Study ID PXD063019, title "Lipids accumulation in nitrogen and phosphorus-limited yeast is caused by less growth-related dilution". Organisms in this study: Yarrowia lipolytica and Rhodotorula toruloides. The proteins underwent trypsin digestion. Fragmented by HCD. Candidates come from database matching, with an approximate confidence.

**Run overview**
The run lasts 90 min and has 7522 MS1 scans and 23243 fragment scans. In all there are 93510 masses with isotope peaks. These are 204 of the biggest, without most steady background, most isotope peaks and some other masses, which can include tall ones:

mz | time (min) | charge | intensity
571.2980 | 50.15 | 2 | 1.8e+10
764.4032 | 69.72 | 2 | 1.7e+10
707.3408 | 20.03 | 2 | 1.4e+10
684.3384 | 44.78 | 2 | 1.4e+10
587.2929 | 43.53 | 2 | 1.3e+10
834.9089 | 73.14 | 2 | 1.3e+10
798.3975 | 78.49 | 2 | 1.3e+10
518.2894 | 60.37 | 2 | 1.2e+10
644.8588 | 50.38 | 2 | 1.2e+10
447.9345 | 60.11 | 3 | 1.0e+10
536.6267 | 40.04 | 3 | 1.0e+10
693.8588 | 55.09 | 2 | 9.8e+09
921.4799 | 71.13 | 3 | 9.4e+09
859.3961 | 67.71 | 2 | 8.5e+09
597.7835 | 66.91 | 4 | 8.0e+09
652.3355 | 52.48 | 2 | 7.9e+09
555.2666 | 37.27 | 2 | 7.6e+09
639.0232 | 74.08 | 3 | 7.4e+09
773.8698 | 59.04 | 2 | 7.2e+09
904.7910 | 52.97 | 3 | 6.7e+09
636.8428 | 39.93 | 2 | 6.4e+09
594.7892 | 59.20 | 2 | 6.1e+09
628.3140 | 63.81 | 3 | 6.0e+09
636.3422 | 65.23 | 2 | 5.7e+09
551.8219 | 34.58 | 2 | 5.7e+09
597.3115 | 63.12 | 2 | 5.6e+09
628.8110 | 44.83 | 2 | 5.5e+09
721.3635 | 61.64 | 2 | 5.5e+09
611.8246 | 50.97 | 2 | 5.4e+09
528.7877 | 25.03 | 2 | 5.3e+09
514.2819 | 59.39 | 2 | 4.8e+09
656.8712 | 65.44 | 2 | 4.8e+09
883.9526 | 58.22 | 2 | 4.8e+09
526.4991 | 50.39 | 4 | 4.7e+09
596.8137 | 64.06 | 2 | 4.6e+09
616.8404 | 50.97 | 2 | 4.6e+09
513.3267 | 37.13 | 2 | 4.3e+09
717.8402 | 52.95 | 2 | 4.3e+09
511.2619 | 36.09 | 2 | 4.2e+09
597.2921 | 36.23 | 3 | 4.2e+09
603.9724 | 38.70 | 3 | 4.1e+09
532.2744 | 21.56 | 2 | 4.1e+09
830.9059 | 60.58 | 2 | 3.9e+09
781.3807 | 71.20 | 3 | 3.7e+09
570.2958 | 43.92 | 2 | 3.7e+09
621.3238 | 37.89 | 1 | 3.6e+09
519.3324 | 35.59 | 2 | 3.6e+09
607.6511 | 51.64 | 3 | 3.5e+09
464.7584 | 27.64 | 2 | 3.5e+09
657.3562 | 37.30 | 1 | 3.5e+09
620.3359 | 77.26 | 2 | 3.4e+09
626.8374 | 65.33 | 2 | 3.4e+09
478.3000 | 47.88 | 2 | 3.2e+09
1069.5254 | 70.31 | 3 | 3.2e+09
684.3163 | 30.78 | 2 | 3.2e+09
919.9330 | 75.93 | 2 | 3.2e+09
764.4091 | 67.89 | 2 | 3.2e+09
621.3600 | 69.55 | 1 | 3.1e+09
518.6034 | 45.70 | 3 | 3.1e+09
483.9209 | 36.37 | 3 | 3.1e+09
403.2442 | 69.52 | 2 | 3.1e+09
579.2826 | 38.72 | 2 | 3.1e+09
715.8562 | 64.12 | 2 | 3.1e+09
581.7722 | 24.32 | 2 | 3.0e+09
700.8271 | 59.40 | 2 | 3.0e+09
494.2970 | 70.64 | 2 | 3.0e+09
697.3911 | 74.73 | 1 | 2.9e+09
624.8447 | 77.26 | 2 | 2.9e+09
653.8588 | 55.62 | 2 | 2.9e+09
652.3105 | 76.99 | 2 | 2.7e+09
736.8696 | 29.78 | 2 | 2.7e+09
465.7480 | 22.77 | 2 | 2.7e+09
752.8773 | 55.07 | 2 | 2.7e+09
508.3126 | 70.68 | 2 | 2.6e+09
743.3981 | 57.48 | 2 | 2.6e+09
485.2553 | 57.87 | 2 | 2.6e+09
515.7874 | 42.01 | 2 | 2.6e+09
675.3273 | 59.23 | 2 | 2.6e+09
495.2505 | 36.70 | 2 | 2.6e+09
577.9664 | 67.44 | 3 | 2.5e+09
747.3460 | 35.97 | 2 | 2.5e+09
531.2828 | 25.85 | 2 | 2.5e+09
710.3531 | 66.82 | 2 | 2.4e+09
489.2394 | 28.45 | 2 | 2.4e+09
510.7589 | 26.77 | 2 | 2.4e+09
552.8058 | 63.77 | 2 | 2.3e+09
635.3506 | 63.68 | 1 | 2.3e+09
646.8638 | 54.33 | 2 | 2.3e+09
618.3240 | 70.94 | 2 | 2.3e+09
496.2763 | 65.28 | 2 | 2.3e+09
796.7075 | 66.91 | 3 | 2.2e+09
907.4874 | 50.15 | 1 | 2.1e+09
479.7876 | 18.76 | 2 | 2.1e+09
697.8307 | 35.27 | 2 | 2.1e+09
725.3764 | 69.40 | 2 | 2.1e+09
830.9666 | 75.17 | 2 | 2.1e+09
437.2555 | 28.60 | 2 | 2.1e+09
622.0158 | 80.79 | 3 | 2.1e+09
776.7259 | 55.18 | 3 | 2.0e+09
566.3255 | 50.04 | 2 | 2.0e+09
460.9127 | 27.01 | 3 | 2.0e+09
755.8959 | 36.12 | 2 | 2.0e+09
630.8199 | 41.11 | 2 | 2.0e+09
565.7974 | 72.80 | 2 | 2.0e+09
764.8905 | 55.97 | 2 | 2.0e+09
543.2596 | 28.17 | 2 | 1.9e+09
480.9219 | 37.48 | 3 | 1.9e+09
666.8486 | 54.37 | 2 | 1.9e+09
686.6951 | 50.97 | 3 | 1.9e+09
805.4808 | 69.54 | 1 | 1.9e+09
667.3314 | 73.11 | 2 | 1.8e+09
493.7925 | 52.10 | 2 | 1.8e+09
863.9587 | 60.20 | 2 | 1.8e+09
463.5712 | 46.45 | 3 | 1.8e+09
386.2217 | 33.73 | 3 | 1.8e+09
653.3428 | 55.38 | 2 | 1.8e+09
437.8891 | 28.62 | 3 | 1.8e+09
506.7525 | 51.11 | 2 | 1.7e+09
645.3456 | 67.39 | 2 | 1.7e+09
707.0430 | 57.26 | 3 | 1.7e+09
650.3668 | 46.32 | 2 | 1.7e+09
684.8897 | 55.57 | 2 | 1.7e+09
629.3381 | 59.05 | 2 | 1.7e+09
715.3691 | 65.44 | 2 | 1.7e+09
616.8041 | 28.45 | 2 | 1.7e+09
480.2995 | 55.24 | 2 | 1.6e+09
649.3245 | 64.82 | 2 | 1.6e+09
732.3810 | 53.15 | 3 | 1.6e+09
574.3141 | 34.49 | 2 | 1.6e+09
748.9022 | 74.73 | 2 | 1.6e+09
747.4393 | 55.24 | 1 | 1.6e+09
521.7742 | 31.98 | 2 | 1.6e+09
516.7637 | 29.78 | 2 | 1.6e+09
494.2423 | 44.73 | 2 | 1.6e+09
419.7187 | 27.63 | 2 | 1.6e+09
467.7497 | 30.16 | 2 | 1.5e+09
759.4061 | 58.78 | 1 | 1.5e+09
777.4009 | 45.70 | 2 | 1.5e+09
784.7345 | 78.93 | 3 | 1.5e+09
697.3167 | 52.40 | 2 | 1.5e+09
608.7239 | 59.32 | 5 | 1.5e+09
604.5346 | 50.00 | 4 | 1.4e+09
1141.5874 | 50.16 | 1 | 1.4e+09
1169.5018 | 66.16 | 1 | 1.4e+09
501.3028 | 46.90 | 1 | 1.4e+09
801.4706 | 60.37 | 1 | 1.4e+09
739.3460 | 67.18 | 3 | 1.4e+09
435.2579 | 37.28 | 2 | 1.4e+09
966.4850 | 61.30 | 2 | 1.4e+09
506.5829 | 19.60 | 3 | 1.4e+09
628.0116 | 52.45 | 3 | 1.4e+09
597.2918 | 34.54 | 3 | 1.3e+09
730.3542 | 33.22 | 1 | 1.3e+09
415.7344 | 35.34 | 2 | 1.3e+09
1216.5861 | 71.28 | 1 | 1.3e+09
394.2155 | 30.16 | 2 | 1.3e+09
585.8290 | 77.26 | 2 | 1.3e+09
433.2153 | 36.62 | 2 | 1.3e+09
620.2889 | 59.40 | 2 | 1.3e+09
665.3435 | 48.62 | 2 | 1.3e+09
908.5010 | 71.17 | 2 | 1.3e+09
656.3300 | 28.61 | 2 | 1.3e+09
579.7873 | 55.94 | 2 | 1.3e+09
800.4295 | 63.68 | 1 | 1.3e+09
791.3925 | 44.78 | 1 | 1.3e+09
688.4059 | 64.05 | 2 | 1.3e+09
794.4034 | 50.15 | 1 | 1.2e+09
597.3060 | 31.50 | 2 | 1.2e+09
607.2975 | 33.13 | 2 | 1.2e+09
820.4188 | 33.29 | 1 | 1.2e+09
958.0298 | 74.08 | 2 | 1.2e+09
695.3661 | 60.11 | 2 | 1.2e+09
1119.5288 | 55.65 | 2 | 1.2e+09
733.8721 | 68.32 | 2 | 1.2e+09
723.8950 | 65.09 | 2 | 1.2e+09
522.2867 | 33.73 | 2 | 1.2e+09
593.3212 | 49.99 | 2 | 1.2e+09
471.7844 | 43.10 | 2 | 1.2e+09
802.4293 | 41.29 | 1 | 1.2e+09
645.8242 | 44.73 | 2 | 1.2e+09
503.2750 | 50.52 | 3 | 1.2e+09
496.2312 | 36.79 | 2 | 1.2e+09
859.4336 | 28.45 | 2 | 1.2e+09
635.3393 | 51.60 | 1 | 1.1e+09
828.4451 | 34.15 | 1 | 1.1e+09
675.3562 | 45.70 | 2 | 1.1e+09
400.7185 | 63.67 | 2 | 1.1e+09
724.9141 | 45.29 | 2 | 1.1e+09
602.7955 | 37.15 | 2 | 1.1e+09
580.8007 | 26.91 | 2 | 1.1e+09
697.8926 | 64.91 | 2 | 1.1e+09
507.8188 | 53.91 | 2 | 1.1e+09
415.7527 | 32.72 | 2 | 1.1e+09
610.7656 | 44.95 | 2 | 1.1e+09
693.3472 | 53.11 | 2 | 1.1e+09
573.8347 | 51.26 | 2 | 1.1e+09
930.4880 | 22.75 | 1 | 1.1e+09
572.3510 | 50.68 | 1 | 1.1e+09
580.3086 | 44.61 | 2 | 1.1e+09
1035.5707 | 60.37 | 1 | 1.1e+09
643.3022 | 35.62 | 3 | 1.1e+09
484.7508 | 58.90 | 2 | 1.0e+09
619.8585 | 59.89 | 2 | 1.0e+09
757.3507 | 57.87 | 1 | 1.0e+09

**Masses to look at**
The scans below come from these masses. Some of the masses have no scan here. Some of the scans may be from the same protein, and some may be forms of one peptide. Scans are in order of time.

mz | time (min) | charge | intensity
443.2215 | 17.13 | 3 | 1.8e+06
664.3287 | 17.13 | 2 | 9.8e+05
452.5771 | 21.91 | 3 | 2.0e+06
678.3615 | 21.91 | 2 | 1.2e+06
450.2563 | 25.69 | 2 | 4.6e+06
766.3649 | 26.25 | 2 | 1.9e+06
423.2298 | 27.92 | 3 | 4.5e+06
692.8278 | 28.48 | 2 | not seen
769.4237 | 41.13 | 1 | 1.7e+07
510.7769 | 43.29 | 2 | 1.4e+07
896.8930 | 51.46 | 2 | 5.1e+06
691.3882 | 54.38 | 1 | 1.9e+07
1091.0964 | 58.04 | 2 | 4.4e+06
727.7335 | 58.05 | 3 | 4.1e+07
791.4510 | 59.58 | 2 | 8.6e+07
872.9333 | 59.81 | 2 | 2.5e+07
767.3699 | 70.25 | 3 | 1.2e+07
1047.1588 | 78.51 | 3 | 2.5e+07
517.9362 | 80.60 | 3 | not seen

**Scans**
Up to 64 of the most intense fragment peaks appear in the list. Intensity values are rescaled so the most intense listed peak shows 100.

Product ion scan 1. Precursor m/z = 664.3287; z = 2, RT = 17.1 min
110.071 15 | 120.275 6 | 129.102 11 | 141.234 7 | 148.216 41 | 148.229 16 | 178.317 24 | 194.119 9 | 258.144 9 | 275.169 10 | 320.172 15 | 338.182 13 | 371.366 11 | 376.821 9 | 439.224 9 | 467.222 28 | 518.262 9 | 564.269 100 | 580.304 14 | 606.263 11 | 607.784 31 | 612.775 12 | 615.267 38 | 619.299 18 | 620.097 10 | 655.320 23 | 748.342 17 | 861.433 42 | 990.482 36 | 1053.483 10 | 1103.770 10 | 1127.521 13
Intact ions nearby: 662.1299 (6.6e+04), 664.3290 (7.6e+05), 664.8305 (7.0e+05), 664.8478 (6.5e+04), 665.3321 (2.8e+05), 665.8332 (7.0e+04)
Candidate peptides:
* LSHELESQEQK	99%
Protein: B-related factor 1 (FGENESH: predicted gene_2.258, A0A0K3C8N2)
Labelled peaks: immonium H = 110.071, y1-H2O = 129.102, y2-NH3 = 258.144, y2 = 275.169, b3-H2O = 320.172, b3 = 338.182, b4 = 467.222, y9++ = 564.269, b5 = 580.304, y10++ = 607.784, y5 = 619.299, prec-H2O++ = 655.320, y6 = 748.342, y7 = 861.433, y8 = 990.482, b9 = 1053.483, y9 = 1127.521

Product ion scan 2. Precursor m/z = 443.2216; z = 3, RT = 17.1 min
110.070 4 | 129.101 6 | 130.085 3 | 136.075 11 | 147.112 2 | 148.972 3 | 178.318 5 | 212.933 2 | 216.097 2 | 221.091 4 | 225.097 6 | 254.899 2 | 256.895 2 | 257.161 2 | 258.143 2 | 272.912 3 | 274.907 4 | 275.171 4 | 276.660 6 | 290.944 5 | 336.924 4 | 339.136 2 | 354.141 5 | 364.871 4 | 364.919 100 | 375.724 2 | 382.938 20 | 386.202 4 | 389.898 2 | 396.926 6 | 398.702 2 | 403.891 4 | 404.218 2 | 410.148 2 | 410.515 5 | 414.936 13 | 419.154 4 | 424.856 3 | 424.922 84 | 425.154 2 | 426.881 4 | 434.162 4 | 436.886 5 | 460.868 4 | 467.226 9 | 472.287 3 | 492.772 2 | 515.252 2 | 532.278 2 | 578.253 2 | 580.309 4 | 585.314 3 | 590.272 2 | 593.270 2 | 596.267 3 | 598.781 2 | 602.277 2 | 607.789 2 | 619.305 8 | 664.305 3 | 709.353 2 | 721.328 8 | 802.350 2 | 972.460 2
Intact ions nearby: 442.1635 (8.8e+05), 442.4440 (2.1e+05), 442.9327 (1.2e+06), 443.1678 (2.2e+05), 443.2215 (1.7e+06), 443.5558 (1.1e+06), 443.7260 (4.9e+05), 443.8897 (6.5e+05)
The same neutral mass as scan 1, at another charge and at about the same time. The peaks in common include scan 1's b4, b5, y2, y5 and y10++.
Candidate peptides:
* LSHELESQEQK	90%
Protein: B-related factor 1 (FGENESH: predicted gene_2.258, A0A0K3C8N2)
Labelled peaks: immonium H = 110.070, y1-H2O = 129.101, y1-NH3 = 130.085, y1 = 147.112, y2-H2O = 257.161, y2-NH3 = 258.143, y2 = 275.171, y3-H2O = 386.202, b7++ = 398.702, y3 = 404.218, b4 = 467.226, y4-NH3 = 515.252, y4 = 532.278, b5 = 580.309, y10-H2O++ = 598.781, y5-NH3 = 602.277, y10++ = 607.789, y5 = 619.305, b6 = 709.353, y8-H2O = 972.460

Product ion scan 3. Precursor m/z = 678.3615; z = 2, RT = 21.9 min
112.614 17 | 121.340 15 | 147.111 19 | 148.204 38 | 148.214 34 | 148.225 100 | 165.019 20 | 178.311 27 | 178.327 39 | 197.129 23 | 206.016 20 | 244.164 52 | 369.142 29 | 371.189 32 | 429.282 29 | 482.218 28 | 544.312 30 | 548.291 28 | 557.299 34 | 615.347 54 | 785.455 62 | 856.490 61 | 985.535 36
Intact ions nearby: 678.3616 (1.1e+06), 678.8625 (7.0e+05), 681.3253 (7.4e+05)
Candidate peptides:
* LEQEAGIADGKPK	99%
Protein: BY PROTMAP: gi|342321546|gb|EGU13479.1| D-amino-acid oxidase [Rhodotorula glutinis ATCC 204091] (FGENESH: predicted gene_8.264, A0A0K3CHW6)
Labelled peaks: y1 = 147.111, y2 = 244.164, b3 = 371.189, y4 = 429.282, b4-H2O = 482.218, y5 = 544.312, y11-H2O++ = 548.291, y11++ = 557.299, y6 = 615.347, y8 = 785.455, y9 = 856.490, y10 = 985.535

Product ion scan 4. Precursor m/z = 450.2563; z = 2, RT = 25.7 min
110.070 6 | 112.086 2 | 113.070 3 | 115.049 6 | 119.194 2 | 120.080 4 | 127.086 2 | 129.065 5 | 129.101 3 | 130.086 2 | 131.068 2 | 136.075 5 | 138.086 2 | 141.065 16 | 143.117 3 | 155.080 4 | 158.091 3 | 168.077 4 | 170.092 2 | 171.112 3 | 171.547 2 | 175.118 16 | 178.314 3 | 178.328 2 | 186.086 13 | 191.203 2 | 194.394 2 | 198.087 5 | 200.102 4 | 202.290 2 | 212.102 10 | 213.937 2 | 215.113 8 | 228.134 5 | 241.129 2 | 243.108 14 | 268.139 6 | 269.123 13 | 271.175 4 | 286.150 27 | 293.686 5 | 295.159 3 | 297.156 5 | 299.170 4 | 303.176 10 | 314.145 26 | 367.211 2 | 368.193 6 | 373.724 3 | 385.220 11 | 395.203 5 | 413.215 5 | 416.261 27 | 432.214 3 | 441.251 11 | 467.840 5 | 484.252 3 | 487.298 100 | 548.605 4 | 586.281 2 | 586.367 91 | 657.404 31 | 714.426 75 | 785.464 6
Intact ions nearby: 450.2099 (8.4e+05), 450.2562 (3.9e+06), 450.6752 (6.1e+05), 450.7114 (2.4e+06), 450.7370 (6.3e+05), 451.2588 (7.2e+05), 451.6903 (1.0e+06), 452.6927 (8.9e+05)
Candidate peptides:
* GGAGAVALQR	99%
Protein: BY PROTMAP: gi|342321546|gb|EGU13479.1| D-amino-acid oxidase [Rhodotorula glutinis ATCC 204091] (FGENESH: predicted gene_8.264, A0A0K3CHW6)
Labelled peaks: immonium R-NH3 = 112.086, b2 = 115.049, int. GA = 129.065, int. AV-CO = 143.117, a3 = 158.091, b3-H2O = 168.077, int. AV = 171.112, y1 = 175.118, b3 = 186.086, int. AGA = 200.102, a4 = 215.113, int. GAV = 228.134, b4 = 243.108, y2-NH3 = 286.150, y5++ = 293.686, int. AGAV = 299.170, y2 = 303.176, b5 = 314.145, a6 = 385.220, b6-H2O = 395.203, b6 = 413.215, y3 = 416.261, prec-H2O++ = 441.251, b7 = 484.252, y4 = 487.298, y5 = 586.367, y6 = 657.404, y7 = 714.426, y8 = 785.464

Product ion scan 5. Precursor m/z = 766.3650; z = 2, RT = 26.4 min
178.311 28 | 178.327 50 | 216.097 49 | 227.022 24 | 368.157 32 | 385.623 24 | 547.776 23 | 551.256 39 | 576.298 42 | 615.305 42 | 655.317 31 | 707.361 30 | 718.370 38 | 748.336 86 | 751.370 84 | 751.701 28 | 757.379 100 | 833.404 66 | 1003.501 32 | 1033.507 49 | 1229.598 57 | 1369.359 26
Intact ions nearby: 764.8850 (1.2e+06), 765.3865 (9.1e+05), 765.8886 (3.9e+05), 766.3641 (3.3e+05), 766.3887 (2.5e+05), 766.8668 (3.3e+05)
Candidate peptides:
* SQSPEAVDGPSSSVGK	90%
Protein: BY PROTMAP: gi|472585892|gb|EMS23434.1| Heat shock factor (HSF)-type transcription factor [Rhodosporidium toruloides NP11] gi|647395709|emb|CDR37350.1| RHTO0S02e13784g1_1 [Rhodosporidium toruloides] (FGENESH: predicted gene_5.91, A0A0K3CDQ5)
Labelled peaks: b2 = 216.097, y13++ = 615.305, y8 = 718.370, y9 = 833.404, y11 = 1003.501, y13 = 1229.598

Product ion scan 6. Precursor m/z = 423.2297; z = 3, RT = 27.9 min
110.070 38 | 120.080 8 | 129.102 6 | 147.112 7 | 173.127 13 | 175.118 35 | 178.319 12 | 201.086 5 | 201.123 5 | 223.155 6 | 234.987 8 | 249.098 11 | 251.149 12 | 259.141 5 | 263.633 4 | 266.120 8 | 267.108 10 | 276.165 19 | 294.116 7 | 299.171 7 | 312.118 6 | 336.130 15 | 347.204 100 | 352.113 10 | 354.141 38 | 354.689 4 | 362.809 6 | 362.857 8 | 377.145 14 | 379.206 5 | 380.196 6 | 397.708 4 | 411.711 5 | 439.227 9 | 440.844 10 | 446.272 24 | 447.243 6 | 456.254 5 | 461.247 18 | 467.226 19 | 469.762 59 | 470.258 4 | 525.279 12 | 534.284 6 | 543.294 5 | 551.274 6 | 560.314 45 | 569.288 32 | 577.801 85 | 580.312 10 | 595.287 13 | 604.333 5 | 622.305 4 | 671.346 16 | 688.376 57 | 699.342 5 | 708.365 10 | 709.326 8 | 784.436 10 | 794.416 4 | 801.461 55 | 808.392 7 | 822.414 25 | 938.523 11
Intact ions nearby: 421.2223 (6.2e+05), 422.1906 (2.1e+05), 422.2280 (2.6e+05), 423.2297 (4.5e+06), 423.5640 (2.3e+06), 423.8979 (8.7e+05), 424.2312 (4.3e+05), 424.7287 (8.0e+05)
Candidate peptides:
* LSEHLQNVATR	99%
Protein: B-related factor 1 (FGENESH: predicted gene_2.258, A0A0K3C8N2)
Labelled peaks: immonium H = 110.070, a2 = 173.127, y1 = 175.118, b2 = 201.123, int. HL-CO = 223.155, int. EH-H2O = 249.098, int. HL = 251.149, y2-NH3 = 259.141, int. EH = 267.108, y2 = 276.165, int. SEH-H2O = 336.130, y3 = 347.204, int. SEH = 354.141, b6++ = 354.689, int. EHL = 380.196, b7++ = 411.711, a4 = 439.227, y4 = 446.272, b8++ = 461.247, b4 = 467.226, y8++ = 469.762, y9-H2O++ = 525.279, y9++ = 534.284, y5-NH3 = 543.294, y5 = 560.314, y10-NH3++ = 569.288, y10++ = 577.801, b5 = 580.312, y6-NH3 = 671.346, y6 = 688.376, b6 = 708.365, y7-NH3 = 784.436, a7 = 794.416, y7 = 801.461, b7 = 822.414, y8 = 938.523

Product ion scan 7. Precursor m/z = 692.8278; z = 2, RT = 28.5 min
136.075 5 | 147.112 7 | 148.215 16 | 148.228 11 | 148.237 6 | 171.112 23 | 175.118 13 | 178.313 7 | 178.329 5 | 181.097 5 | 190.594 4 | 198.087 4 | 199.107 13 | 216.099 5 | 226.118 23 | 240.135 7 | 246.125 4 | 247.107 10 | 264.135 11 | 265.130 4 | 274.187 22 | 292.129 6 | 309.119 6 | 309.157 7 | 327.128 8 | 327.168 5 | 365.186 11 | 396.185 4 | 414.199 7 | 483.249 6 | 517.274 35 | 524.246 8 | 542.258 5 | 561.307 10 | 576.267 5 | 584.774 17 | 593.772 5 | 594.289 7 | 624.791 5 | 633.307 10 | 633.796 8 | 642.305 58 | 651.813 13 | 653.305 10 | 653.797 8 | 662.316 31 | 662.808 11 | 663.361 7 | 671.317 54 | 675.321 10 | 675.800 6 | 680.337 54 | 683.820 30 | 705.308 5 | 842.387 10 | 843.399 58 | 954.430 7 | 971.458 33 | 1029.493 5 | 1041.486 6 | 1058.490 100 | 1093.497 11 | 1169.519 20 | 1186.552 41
Candidate peptides:
* TPQSQYYGGEVR	99%
Protein: Cytochrome b-c1 complex subunit 2, mitochondrial (FGENESH: predicted gene_17.68, A0A0K3CP13)
Labelled peaks: immonium Y = 136.075, a2 = 171.112, y1 = 175.118, b2-H2O = 181.097, int. QS-H2O = 198.087, b2 = 199.107, int. QS = 216.099, int. PQ = 226.118, int. QY-CO = 264.135, y2 = 274.187, int. QY = 292.129, b3-H2O = 309.157, b3 = 327.168, b4-H2O = 396.185, b4 = 414.199, y5 = 517.274, b5-H2O = 524.246, b5 = 542.258, y10-H2O++ = 584.774, y11-NH3++ = 633.796, y11++ = 642.305, y6 = 680.337, prec-H2O++ = 683.820, y7 = 843.399, y8-NH3 = 954.430, y8 = 971.458, y9 = 1058.490, y10-NH3 = 1169.519, y10 = 1186.552

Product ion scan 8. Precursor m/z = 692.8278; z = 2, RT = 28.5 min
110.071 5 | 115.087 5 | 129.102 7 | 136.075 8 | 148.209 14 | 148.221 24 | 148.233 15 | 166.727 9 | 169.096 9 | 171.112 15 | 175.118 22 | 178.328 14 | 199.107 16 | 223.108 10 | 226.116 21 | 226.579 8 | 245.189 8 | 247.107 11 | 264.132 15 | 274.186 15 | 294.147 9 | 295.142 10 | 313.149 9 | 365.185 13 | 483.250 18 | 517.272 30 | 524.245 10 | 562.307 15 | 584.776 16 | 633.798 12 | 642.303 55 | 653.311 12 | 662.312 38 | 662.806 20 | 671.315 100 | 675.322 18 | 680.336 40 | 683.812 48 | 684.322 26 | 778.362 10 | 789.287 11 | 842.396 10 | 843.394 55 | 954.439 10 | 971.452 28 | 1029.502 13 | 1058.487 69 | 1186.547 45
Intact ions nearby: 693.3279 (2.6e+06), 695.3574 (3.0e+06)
The same precursor as scan 7 and at about the same time. The peaks in common include scan 7's y2, y5, y6, y7, y8, y9, y10 and y11++.
Candidate peptides:
* TPQSQYYGGEVR	99%
Protein: Cytochrome b-c1 complex subunit 2, mitochondrial (FGENESH: predicted gene_17.68, A0A0K3CP13)
Labelled peaks: immonium Y = 136.075, a2 = 171.112, y1 = 175.118, b2 = 199.107, int. PQ = 226.116, y2 = 274.186, int. PQS-H2O = 295.142, int. PQS = 313.149, y5 = 517.272, b5-H2O = 524.245, y10-H2O++ = 584.776, y11++ = 642.303, y6 = 680.336, y7 = 843.394, y8-NH3 = 954.439, y8 = 971.452, y9 = 1058.487, y10 = 1186.547

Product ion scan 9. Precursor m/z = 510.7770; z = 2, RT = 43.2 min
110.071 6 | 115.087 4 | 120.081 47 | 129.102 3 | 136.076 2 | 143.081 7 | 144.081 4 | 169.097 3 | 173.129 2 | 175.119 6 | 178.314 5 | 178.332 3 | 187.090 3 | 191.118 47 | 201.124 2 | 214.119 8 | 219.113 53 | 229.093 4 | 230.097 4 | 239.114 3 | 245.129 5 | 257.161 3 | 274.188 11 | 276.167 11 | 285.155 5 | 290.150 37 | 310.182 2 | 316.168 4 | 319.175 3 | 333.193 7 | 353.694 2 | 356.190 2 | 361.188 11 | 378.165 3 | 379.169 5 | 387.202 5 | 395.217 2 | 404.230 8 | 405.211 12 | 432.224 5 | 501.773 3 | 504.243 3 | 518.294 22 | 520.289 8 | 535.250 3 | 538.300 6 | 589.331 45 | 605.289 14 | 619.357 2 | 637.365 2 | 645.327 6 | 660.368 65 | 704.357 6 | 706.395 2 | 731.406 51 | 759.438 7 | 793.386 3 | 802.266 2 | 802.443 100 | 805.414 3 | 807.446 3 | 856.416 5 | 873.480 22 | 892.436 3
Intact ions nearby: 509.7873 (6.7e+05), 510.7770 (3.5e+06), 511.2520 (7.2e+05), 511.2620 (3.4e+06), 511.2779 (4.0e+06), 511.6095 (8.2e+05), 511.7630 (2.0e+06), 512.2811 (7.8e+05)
Candidate peptides:
* FAAAAALETR	99%
Protein: Cytochrome b-c1 complex subunit 2, mitochondrial (FGENESH: predicted gene_17.68, A0A0K3CP13)
Labelled peaks: int. AA-CO = 115.087, immonium F = 120.081, int. AA = 143.081, y1 = 175.119, a2 = 191.118, int. AAA = 214.119, b2 = 219.113, y2 = 276.167, int. AAAA = 285.155, b3 = 290.150, a4 = 333.193, b4 = 361.188, y3-H2O = 387.202, a5 = 404.230, y3 = 405.211, b5 = 432.224, prec-H2O++ = 501.773, y4 = 518.294, y5 = 589.331, y6 = 660.368, y7 = 731.406, y8 = 802.443, y9 = 873.480
Probable co-eluting peptide: HTVVTVSTVTDDVR/3 at m/z 510.27, with b2 = 239.114, y2 = 274.188, y4 = 504.243, b5 = 538.300, y5 = 605.289, b6 = 637.365, y6 = 704.357, y8 = 892.436

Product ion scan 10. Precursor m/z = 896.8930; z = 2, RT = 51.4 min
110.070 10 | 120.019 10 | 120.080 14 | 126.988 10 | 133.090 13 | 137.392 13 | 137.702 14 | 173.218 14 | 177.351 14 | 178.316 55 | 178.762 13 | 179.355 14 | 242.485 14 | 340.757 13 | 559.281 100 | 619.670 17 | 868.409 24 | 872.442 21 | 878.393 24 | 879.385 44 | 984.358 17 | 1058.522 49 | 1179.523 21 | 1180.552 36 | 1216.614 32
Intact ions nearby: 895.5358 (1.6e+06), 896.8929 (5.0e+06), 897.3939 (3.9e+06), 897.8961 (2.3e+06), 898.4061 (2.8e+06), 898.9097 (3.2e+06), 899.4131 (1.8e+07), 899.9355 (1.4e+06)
Candidate peptides:
* AM[Oxidation]DDQSAWEALPASER	90%
Protein: RING-type E3 ubiquitin transferase (FGENESH: predicted gene_14.171, A0A0K3CQK8)
Labelled peaks: y5 = 559.281, y8 = 872.442, y9 = 1058.522, y11 = 1216.614

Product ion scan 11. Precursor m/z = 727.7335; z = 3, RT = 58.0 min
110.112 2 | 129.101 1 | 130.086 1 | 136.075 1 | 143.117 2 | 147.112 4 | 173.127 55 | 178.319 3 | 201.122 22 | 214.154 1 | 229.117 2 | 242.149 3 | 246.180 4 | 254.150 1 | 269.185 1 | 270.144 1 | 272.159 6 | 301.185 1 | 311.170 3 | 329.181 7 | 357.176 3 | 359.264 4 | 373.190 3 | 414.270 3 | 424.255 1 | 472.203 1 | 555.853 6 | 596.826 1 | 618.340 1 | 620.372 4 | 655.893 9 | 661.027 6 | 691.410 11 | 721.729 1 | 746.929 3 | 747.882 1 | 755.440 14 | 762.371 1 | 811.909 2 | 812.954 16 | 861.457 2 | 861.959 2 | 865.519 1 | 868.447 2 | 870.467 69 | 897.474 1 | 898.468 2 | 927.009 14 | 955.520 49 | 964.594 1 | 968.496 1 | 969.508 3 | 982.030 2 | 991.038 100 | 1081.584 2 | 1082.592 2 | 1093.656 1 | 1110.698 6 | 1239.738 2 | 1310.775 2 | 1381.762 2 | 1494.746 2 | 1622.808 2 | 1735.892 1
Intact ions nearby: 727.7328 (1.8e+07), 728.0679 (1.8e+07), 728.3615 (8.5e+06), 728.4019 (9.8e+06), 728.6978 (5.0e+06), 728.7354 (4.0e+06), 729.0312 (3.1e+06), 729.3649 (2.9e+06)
Candidate peptides:
* SIAGIDDQAAEPIRGQTVLVK	99%
Protein: BY PROTMAP: gi|342321546|gb|EGU13479.1| D-amino-acid oxidase [Rhodotorula glutinis ATCC 204091] (FGENESH: predicted gene_8.264, A0A0K3CHW6)
Labelled peaks: y1-H2O = 129.101, y1-NH3 = 130.086, y1 = 147.112, a2 = 173.127, b2 = 201.122, int. ID = 229.117, int. IAG = 242.149, y2 = 246.180, b3-H2O = 254.150, b3 = 272.159, a4 = 301.185, b4-H2O = 311.170, b4 = 329.181, int. AGID = 357.176, y3 = 359.264, b5-H2O = 424.255, int. IDDQ = 472.203, y10++ = 555.853, y11++ = 620.372, y12++ = 655.893, y19+++ = 661.027, y13++ = 691.410, prec-H2O+++ = 721.729, y14-NH3++ = 746.929, b15++ = 747.882, y14++ = 755.440, b16++ = 811.909, y15++ = 812.954, y16-H2O++ = 861.457, y16-NH3++ = 861.959, y16++ = 870.467, y17++ = 927.009, y18++ = 955.520, y19-H2O++ = 982.030, y19++ = 991.038, y10 = 1110.698, y11 = 1239.738, y12 = 1310.775, b15 = 1494.746, b16 = 1622.808

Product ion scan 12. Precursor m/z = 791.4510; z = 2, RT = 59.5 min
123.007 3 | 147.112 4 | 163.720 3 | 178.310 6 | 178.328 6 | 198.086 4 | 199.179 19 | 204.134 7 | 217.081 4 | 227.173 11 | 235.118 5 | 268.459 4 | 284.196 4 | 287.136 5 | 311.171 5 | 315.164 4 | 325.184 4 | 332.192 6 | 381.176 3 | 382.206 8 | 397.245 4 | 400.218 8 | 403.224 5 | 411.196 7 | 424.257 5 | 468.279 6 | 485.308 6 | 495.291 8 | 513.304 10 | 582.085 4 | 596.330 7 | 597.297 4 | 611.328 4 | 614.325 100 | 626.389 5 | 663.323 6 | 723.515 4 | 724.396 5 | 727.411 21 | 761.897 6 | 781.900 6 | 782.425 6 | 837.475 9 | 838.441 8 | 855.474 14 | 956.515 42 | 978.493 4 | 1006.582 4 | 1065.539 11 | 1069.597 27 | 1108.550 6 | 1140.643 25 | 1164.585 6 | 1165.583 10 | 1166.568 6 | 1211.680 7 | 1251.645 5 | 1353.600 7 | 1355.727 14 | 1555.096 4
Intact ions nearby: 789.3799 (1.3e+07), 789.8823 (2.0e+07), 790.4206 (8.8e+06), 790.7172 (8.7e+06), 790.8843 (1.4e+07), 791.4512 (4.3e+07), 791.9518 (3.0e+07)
Candidate peptides:
* LLGSAALTQIPNAQGK	99%
Protein: BY PROTMAP: gi|342321546|gb|EGU13479.1| D-amino-acid oxidase [Rhodotorula glutinis ATCC 204091] (FGENESH: predicted gene_8.264, A0A0K3CHW6)
Labelled peaks: y1 = 147.112, a2 = 199.179, y2 = 204.134, b2 = 227.173, b3 = 284.196, int. GSAA = 287.136, y3-NH3 = 315.164, int. IPN = 325.184, y3 = 332.192, y4 = 403.224, int. PNAQ = 411.196, b5-H2O = 424.257, a6 = 485.308, b6-H2O = 495.291, b6 = 513.304, y6-NH3 = 597.297, y6 = 614.325, b7 = 626.389, y7 = 727.411, b9-H2O = 837.475, y8-NH3 = 838.441, y8 = 855.474, y9 = 956.515, y10 = 1069.597, y11 = 1140.643, y12 = 1211.680, y14 = 1355.727

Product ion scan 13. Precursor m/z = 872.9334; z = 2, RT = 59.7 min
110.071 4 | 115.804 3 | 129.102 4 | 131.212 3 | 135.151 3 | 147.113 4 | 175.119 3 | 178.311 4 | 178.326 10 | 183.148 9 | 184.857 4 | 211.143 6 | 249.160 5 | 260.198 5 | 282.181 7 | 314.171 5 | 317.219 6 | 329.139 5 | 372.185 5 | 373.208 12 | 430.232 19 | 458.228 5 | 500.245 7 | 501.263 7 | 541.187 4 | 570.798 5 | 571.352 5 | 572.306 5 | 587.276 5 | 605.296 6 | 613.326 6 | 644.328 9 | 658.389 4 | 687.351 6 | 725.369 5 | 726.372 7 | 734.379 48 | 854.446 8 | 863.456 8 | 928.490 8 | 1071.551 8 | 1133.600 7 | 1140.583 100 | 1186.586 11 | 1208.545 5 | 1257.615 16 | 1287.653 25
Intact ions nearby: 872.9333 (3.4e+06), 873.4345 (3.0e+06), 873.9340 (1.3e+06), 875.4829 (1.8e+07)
Candidate peptides:
* GASELFPDLQQQQQR	90%
Protein: BY PROTMAP: gi|472585892|gb|EMS23434.1| Heat shock factor (HSF)-type transcription factor [Rhodosporidium toruloides NP11] gi|647395709|emb|CDR37350.1| RHTO0S02e13784g1_1 [Rhodosporidium toruloides] (FGENESH: predicted gene_5.91, A0A0K3CDQ5)
Labelled peaks: y1 = 175.119, a5 = 430.232, b5 = 458.228, y9++ = 570.798, b6-H2O = 587.276, b6 = 605.296, y10++ = 644.328, y5 = 687.351, y7 = 928.490, y9 = 1140.583, b11 = 1186.586, y10 = 1287.653

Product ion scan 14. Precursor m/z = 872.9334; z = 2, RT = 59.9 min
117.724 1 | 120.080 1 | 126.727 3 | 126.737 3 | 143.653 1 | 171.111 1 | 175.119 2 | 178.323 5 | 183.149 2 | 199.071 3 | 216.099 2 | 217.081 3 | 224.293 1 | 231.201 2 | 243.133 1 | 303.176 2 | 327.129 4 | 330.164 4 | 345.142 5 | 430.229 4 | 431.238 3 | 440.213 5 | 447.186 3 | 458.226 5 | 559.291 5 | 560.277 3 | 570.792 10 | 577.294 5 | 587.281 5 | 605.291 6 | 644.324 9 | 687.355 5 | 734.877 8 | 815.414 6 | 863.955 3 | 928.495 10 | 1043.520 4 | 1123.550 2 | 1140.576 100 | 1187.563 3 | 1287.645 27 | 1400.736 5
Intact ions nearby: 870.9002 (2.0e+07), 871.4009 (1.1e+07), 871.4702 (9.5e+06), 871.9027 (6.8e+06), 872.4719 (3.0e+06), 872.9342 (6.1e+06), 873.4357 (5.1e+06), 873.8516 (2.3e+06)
The same precursor as scan 13 and at about the same time. Shared peaks include scan 13's b6, y1, y5, y7, y9, y9++, y10 and y10++.
Candidate peptides:
* GASELFPDLQQQQQR	99%
Protein: BY PROTMAP: gi|472585892|gb|EMS23434.1| Heat shock factor (HSF)-type transcription factor [Rhodosporidium toruloides NP11] gi|647395709|emb|CDR37350.1| RHTO0S02e13784g1_1 [Rhodosporidium toruloides] (FGENESH: predicted gene_5.91, A0A0K3CDQ5)
Labelled peaks: immonium F = 120.080, y1 = 175.119, int. SE-H2O = 199.071, b3 = 216.099, int. SE = 217.081, int. EL = 243.133, y2 = 303.176, b4-H2O = 327.129, int. SEL = 330.164, b4 = 345.142, a5 = 430.229, y3 = 431.238, b5-H2O = 440.213, b5 = 458.226, y4 = 559.291, y9++ = 570.792, a6 = 577.294, b6-H2O = 587.281, b6 = 605.291, y10++ = 644.324, y5 = 687.355, y6 = 815.414, y7 = 928.495, y8 = 1043.520, y9-NH3 = 1123.550, y9 = 1140.576, y10 = 1287.645, y11 = 1400.736

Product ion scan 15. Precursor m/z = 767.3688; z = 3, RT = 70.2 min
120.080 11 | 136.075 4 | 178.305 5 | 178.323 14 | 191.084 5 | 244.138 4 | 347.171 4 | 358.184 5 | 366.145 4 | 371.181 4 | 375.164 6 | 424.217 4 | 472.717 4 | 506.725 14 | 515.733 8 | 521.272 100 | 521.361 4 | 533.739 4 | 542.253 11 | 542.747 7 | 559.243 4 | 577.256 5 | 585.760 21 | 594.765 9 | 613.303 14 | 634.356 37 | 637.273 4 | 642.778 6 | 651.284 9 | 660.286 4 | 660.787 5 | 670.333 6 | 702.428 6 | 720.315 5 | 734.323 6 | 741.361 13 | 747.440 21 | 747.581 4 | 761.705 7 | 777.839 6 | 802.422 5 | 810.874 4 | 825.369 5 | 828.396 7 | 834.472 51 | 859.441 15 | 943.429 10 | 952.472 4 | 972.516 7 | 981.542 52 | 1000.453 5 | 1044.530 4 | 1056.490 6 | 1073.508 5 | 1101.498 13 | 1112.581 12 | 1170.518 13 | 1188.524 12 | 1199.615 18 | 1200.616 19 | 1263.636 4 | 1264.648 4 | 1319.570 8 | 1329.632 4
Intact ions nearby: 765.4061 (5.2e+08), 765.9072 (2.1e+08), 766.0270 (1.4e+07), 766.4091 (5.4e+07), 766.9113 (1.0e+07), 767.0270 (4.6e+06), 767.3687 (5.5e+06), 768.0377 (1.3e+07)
Candidate peptides:
* SRNPSAGASDSASMFSLLPGGYK	99%
Protein: BY PROTMAP: gi|472585892|gb|EMS23434.1| Heat shock factor (HSF)-type transcription factor [Rhodosporidium toruloides NP11] gi|647395709|emb|CDR37350.1| RHTO0S02e13784g1_1 [Rhodosporidium toruloides] (FGENESH: predicted gene_5.91, A0A0K3CDQ5)
Labelled peaks: immonium F = 120.080, immonium Y = 136.075, b2 = 244.138, b3 = 358.184, int. SMF = 366.145, b8++ = 371.181, int. PGGY = 375.164, y4 = 424.217, b11-H2O++ = 506.725, b11++ = 515.733, y5 = 521.272, b13-H2O++ = 585.760, b13++ = 594.765, b6 = 613.303, y6 = 634.356, b14-H2O++ = 651.284, b14++ = 660.286, b14++ isotope = 660.787, b7 = 670.333, b8 = 741.361, y7 = 747.440, prec-NH3+++ = 761.705, b17-NH3++ = 825.369, b9 = 828.396, y8 = 834.472, b10 = 943.429, y9 = 981.542, b12 = 1101.498, y10 = 1112.581, b13-H2O = 1170.518, b13 = 1188.524, y11 = 1199.615, y11 isotope = 1200.616, b14 = 1319.570

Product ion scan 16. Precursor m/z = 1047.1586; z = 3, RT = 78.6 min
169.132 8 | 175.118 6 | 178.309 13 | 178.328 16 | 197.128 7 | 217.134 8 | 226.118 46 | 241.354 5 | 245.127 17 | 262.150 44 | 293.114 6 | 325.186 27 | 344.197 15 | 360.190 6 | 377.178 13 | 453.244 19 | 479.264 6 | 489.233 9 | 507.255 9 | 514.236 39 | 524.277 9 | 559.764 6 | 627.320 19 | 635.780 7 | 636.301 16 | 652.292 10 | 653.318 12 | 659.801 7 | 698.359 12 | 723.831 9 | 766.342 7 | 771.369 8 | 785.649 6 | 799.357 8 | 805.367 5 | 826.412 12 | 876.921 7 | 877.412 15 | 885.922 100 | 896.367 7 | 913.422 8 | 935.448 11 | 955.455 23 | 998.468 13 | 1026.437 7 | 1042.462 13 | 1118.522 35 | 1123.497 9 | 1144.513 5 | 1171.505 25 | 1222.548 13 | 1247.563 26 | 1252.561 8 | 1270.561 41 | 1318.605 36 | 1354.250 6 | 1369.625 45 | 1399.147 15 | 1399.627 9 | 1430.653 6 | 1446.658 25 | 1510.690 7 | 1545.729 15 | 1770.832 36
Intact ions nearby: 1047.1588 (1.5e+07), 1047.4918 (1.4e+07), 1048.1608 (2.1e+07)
Candidate peptides:
* FPVYEYNEEVVPQVQAEYEQAIHDSR	90%
* PFVYEYNEEVVPQVQAEYEQAIHDSR	5%
These differ by one swap of neighbours.
Protein: Cytochrome b-c1 complex subunit 2, mitochondrial (FGENESH: predicted gene_17.68, A0A0K3CP13)
Labelled peaks for the leading candidate: int. PV-CO = 169.132, y1 = 175.118, int. PV = 197.128, a2 = 217.134, int. PQ = 226.118, b2 = 245.127, y2 = 262.150, int. YE = 293.114, int. VPQ = 325.186, b3 = 344.197, int. PVY = 360.190, y3 = 377.178, int. PQVQ = 453.244, a4 = 479.264, int. PVYE = 489.233, b4 = 507.255, y4 = 514.236, y9++ = 559.764, y5 = 627.320, b5 = 636.301, int. PVYEY = 652.292, y11++ = 659.801, y6 = 698.359, y12++ = 723.831, int. PVYEYN = 766.342, a6 = 771.369, b6 = 799.357, y7 = 826.412, y15-H2O++ = 876.921, y15-NH3++ = 877.412, y15++ = 885.922, b7-NH3 = 896.367, y16++ = 935.448, y8 = 955.455, b8 = 1042.462, y9 = 1118.522, b9 = 1171.505, y10 = 1247.563, b10-H2O = 1252.561, b10 = 1270.561, y11 = 1318.605, b11 = 1369.625, b24-H2O++ = 1430.653, y12 = 1446.658, y13 = 1545.729, y15 = 1770.832

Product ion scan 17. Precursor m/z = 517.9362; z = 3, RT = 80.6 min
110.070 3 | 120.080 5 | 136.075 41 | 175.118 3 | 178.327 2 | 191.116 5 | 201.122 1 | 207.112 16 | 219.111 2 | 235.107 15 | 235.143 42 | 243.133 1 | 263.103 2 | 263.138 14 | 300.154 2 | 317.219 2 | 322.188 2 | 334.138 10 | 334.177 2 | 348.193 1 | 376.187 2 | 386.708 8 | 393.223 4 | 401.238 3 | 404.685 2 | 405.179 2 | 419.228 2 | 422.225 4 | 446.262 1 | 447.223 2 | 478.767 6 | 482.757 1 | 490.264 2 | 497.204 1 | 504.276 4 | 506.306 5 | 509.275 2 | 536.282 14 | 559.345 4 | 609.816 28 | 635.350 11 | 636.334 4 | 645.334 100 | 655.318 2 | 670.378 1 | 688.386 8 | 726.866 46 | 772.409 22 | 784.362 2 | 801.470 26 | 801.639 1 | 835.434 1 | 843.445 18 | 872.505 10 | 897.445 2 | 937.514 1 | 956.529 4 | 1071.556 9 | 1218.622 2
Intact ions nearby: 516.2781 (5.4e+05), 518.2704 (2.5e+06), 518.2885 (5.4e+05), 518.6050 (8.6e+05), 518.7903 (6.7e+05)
Candidate peptides:
* VYAFDLAHQ[Deamidated]LAFR	99%
Protein: Cytochrome b-c1 complex subunit 2, mitochondrial (FGENESH: predicted gene_17.68, A0A0K3CP13)
Labelled peaks: immonium H = 110.070, immonium F = 120.080, immonium Y = 136.075, y1 = 175.118, int. AF-CO = 191.116, int. YA-CO = 207.112, int. AF = 219.111, int. YA = 235.107, a2 = 235.143, int. Q[Deamidated]L = 243.133, int. FD = 263.103, b2 = 263.138, int. DLA = 300.154, y2 = 322.188, int. AFD = 334.138, b3 = 334.177, int. FDL = 376.187, y6++ = 386.708, y3 = 393.223, y7++ = 422.225, int. AFDL = 447.223, y8++ = 478.767, int. YAFD = 497.204, y4 = 506.306, y9++ = 536.282, y10++ = 609.816, y5 = 635.350, y11-H2O++ = 636.334, y11++ = 645.334, y12++ = 726.866, y6 = 772.409, y7 = 843.445, y8 = 956.529, y9 = 1071.556, y10 = 1218.622

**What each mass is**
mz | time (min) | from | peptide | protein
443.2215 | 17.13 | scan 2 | LSHELESQEQK | B-related factor 1 (A0A0K3C8N2)
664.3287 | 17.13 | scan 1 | LSHELESQEQK | B-related factor 1 (A0A0K3C8N2)
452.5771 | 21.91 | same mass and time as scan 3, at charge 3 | LEQEAGIADGKPK | BY PROTMAP: gi|342321546|gb|EGU13479.1| D-amino-acid oxidase [Rhodotorula glutinis ATCC 204091] (A0A0K3CHW6)
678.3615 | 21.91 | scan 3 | LEQEAGIADGKPK | BY PROTMAP: gi|342321546|gb|EGU13479.1| D-amino-acid oxidase [Rhodotorula glutinis ATCC 204091] (A0A0K3CHW6)
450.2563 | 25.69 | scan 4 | GGAGAVALQR | BY PROTMAP: gi|342321546|gb|EGU13479.1| D-amino-acid oxidase [Rhodotorula glutinis ATCC 204091] (A0A0K3CHW6)
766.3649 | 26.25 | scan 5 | SQSPEAVDGPSSSVGK | BY PROTMAP: gi|472585892|gb|EMS23434.1| Heat shock factor (HSF)-type transcription factor [Rhodosporidium toruloides NP11] gi|647395709|emb|CDR37350.1| RHTO0S02e13784g1_1 [Rhodosporidium toruloides] (A0A0K3CDQ5)
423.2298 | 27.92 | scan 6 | LSEHLQNVATR | B-related factor 1 (A0A0K3C8N2)
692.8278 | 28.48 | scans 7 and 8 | TPQSQYYGGEVR | Cytochrome b-c1 complex subunit 2, mitochondrial (A0A0K3CP13)
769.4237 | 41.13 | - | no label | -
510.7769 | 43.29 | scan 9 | FAAAAALETR | Cytochrome b-c1 complex subunit 2, mitochondrial (A0A0K3CP13)
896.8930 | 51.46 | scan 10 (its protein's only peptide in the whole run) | AM[Oxidation]DDQSAWEALPASER | RING-type E3 ubiquitin transferase (A0A0K3CQK8) (rests on one peptide)
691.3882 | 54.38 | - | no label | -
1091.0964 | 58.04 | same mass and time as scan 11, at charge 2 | SIAGIDDQAAEPIRGQTVLVK | BY PROTMAP: gi|342321546|gb|EGU13479.1| D-amino-acid oxidase [Rhodotorula glutinis ATCC 204091] (A0A0K3CHW6)
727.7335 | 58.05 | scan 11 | SIAGIDDQAAEPIRGQTVLVK | BY PROTMAP: gi|342321546|gb|EGU13479.1| D-amino-acid oxidase [Rhodotorula glutinis ATCC 204091] (A0A0K3CHW6)
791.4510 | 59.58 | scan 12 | LLGSAALTQIPNAQGK | BY PROTMAP: gi|342321546|gb|EGU13479.1| D-amino-acid oxidase [Rhodotorula glutinis ATCC 204091] (A0A0K3CHW6)
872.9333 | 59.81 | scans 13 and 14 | GASELFPDLQQQQQR | BY PROTMAP: gi|472585892|gb|EMS23434.1| Heat shock factor (HSF)-type transcription factor [Rhodosporidium toruloides NP11] gi|647395709|emb|CDR37350.1| RHTO0S02e13784g1_1 [Rhodosporidium toruloides] (A0A0K3CDQ5)
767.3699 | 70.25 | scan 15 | SRNPSAGASDSASMFSLLPGGYK | BY PROTMAP: gi|472585892|gb|EMS23434.1| Heat shock factor (HSF)-type transcription factor [Rhodosporidium toruloides NP11] gi|647395709|emb|CDR37350.1| RHTO0S02e13784g1_1 [Rhodosporidium toruloides] (A0A0K3CDQ5)
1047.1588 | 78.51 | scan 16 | FPVYEYNEEVVPQVQAEYEQAIHDSR | Cytochrome b-c1 complex subunit 2, mitochondrial (A0A0K3CP13)
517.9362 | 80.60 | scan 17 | VYAFDLAHQ[Deamidated]LAFR | Cytochrome b-c1 complex subunit 2, mitochondrial (A0A0K3CP13)

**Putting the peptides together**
- Scans 1, 2 and 6: 2 peptides of B-related factor 1 (FGENESH: predicted gene_2.258, A0A0K3C8N2). These scans cover residues 99-109 and 438-448 of its 678 residues.
- Scans 3, 4, 11 and 12: 4 peptides of BY PROTMAP: gi|342321546|gb|EGU13479.1| D-amino-acid oxidase [Rhodotorula glutinis ATCC 204091] (FGENESH: predicted gene_8.264, A0A0K3CHW6). These scans cover residues 221-241, 557-566, 626-638 and 702-717 of its 748 residues.
- Scans 5, 13, 14 and 15: 3 peptides of BY PROTMAP: gi|472585892|gb|EMS23434.1| Heat shock factor (HSF)-type transcription factor [Rhodosporidium toruloides NP11] gi|647395709|emb|CDR37350.1| RHTO0S02e13784g1_1 [Rhodosporidium toruloides] (FGENESH: predicted gene_5.91, A0A0K3CDQ5). These scans cover residues 539-554, 1263-1285 and 1323-1337 of its 1345 residues.
- Scans 7, 8, 9, 16 and 17: 4 peptides of Cytochrome b-c1 complex subunit 2, mitochondrial (FGENESH: predicted gene_17.68, A0A0K3CP13). These scans cover residues 134-172, 236-247 and 361-370 of its 1176 residues.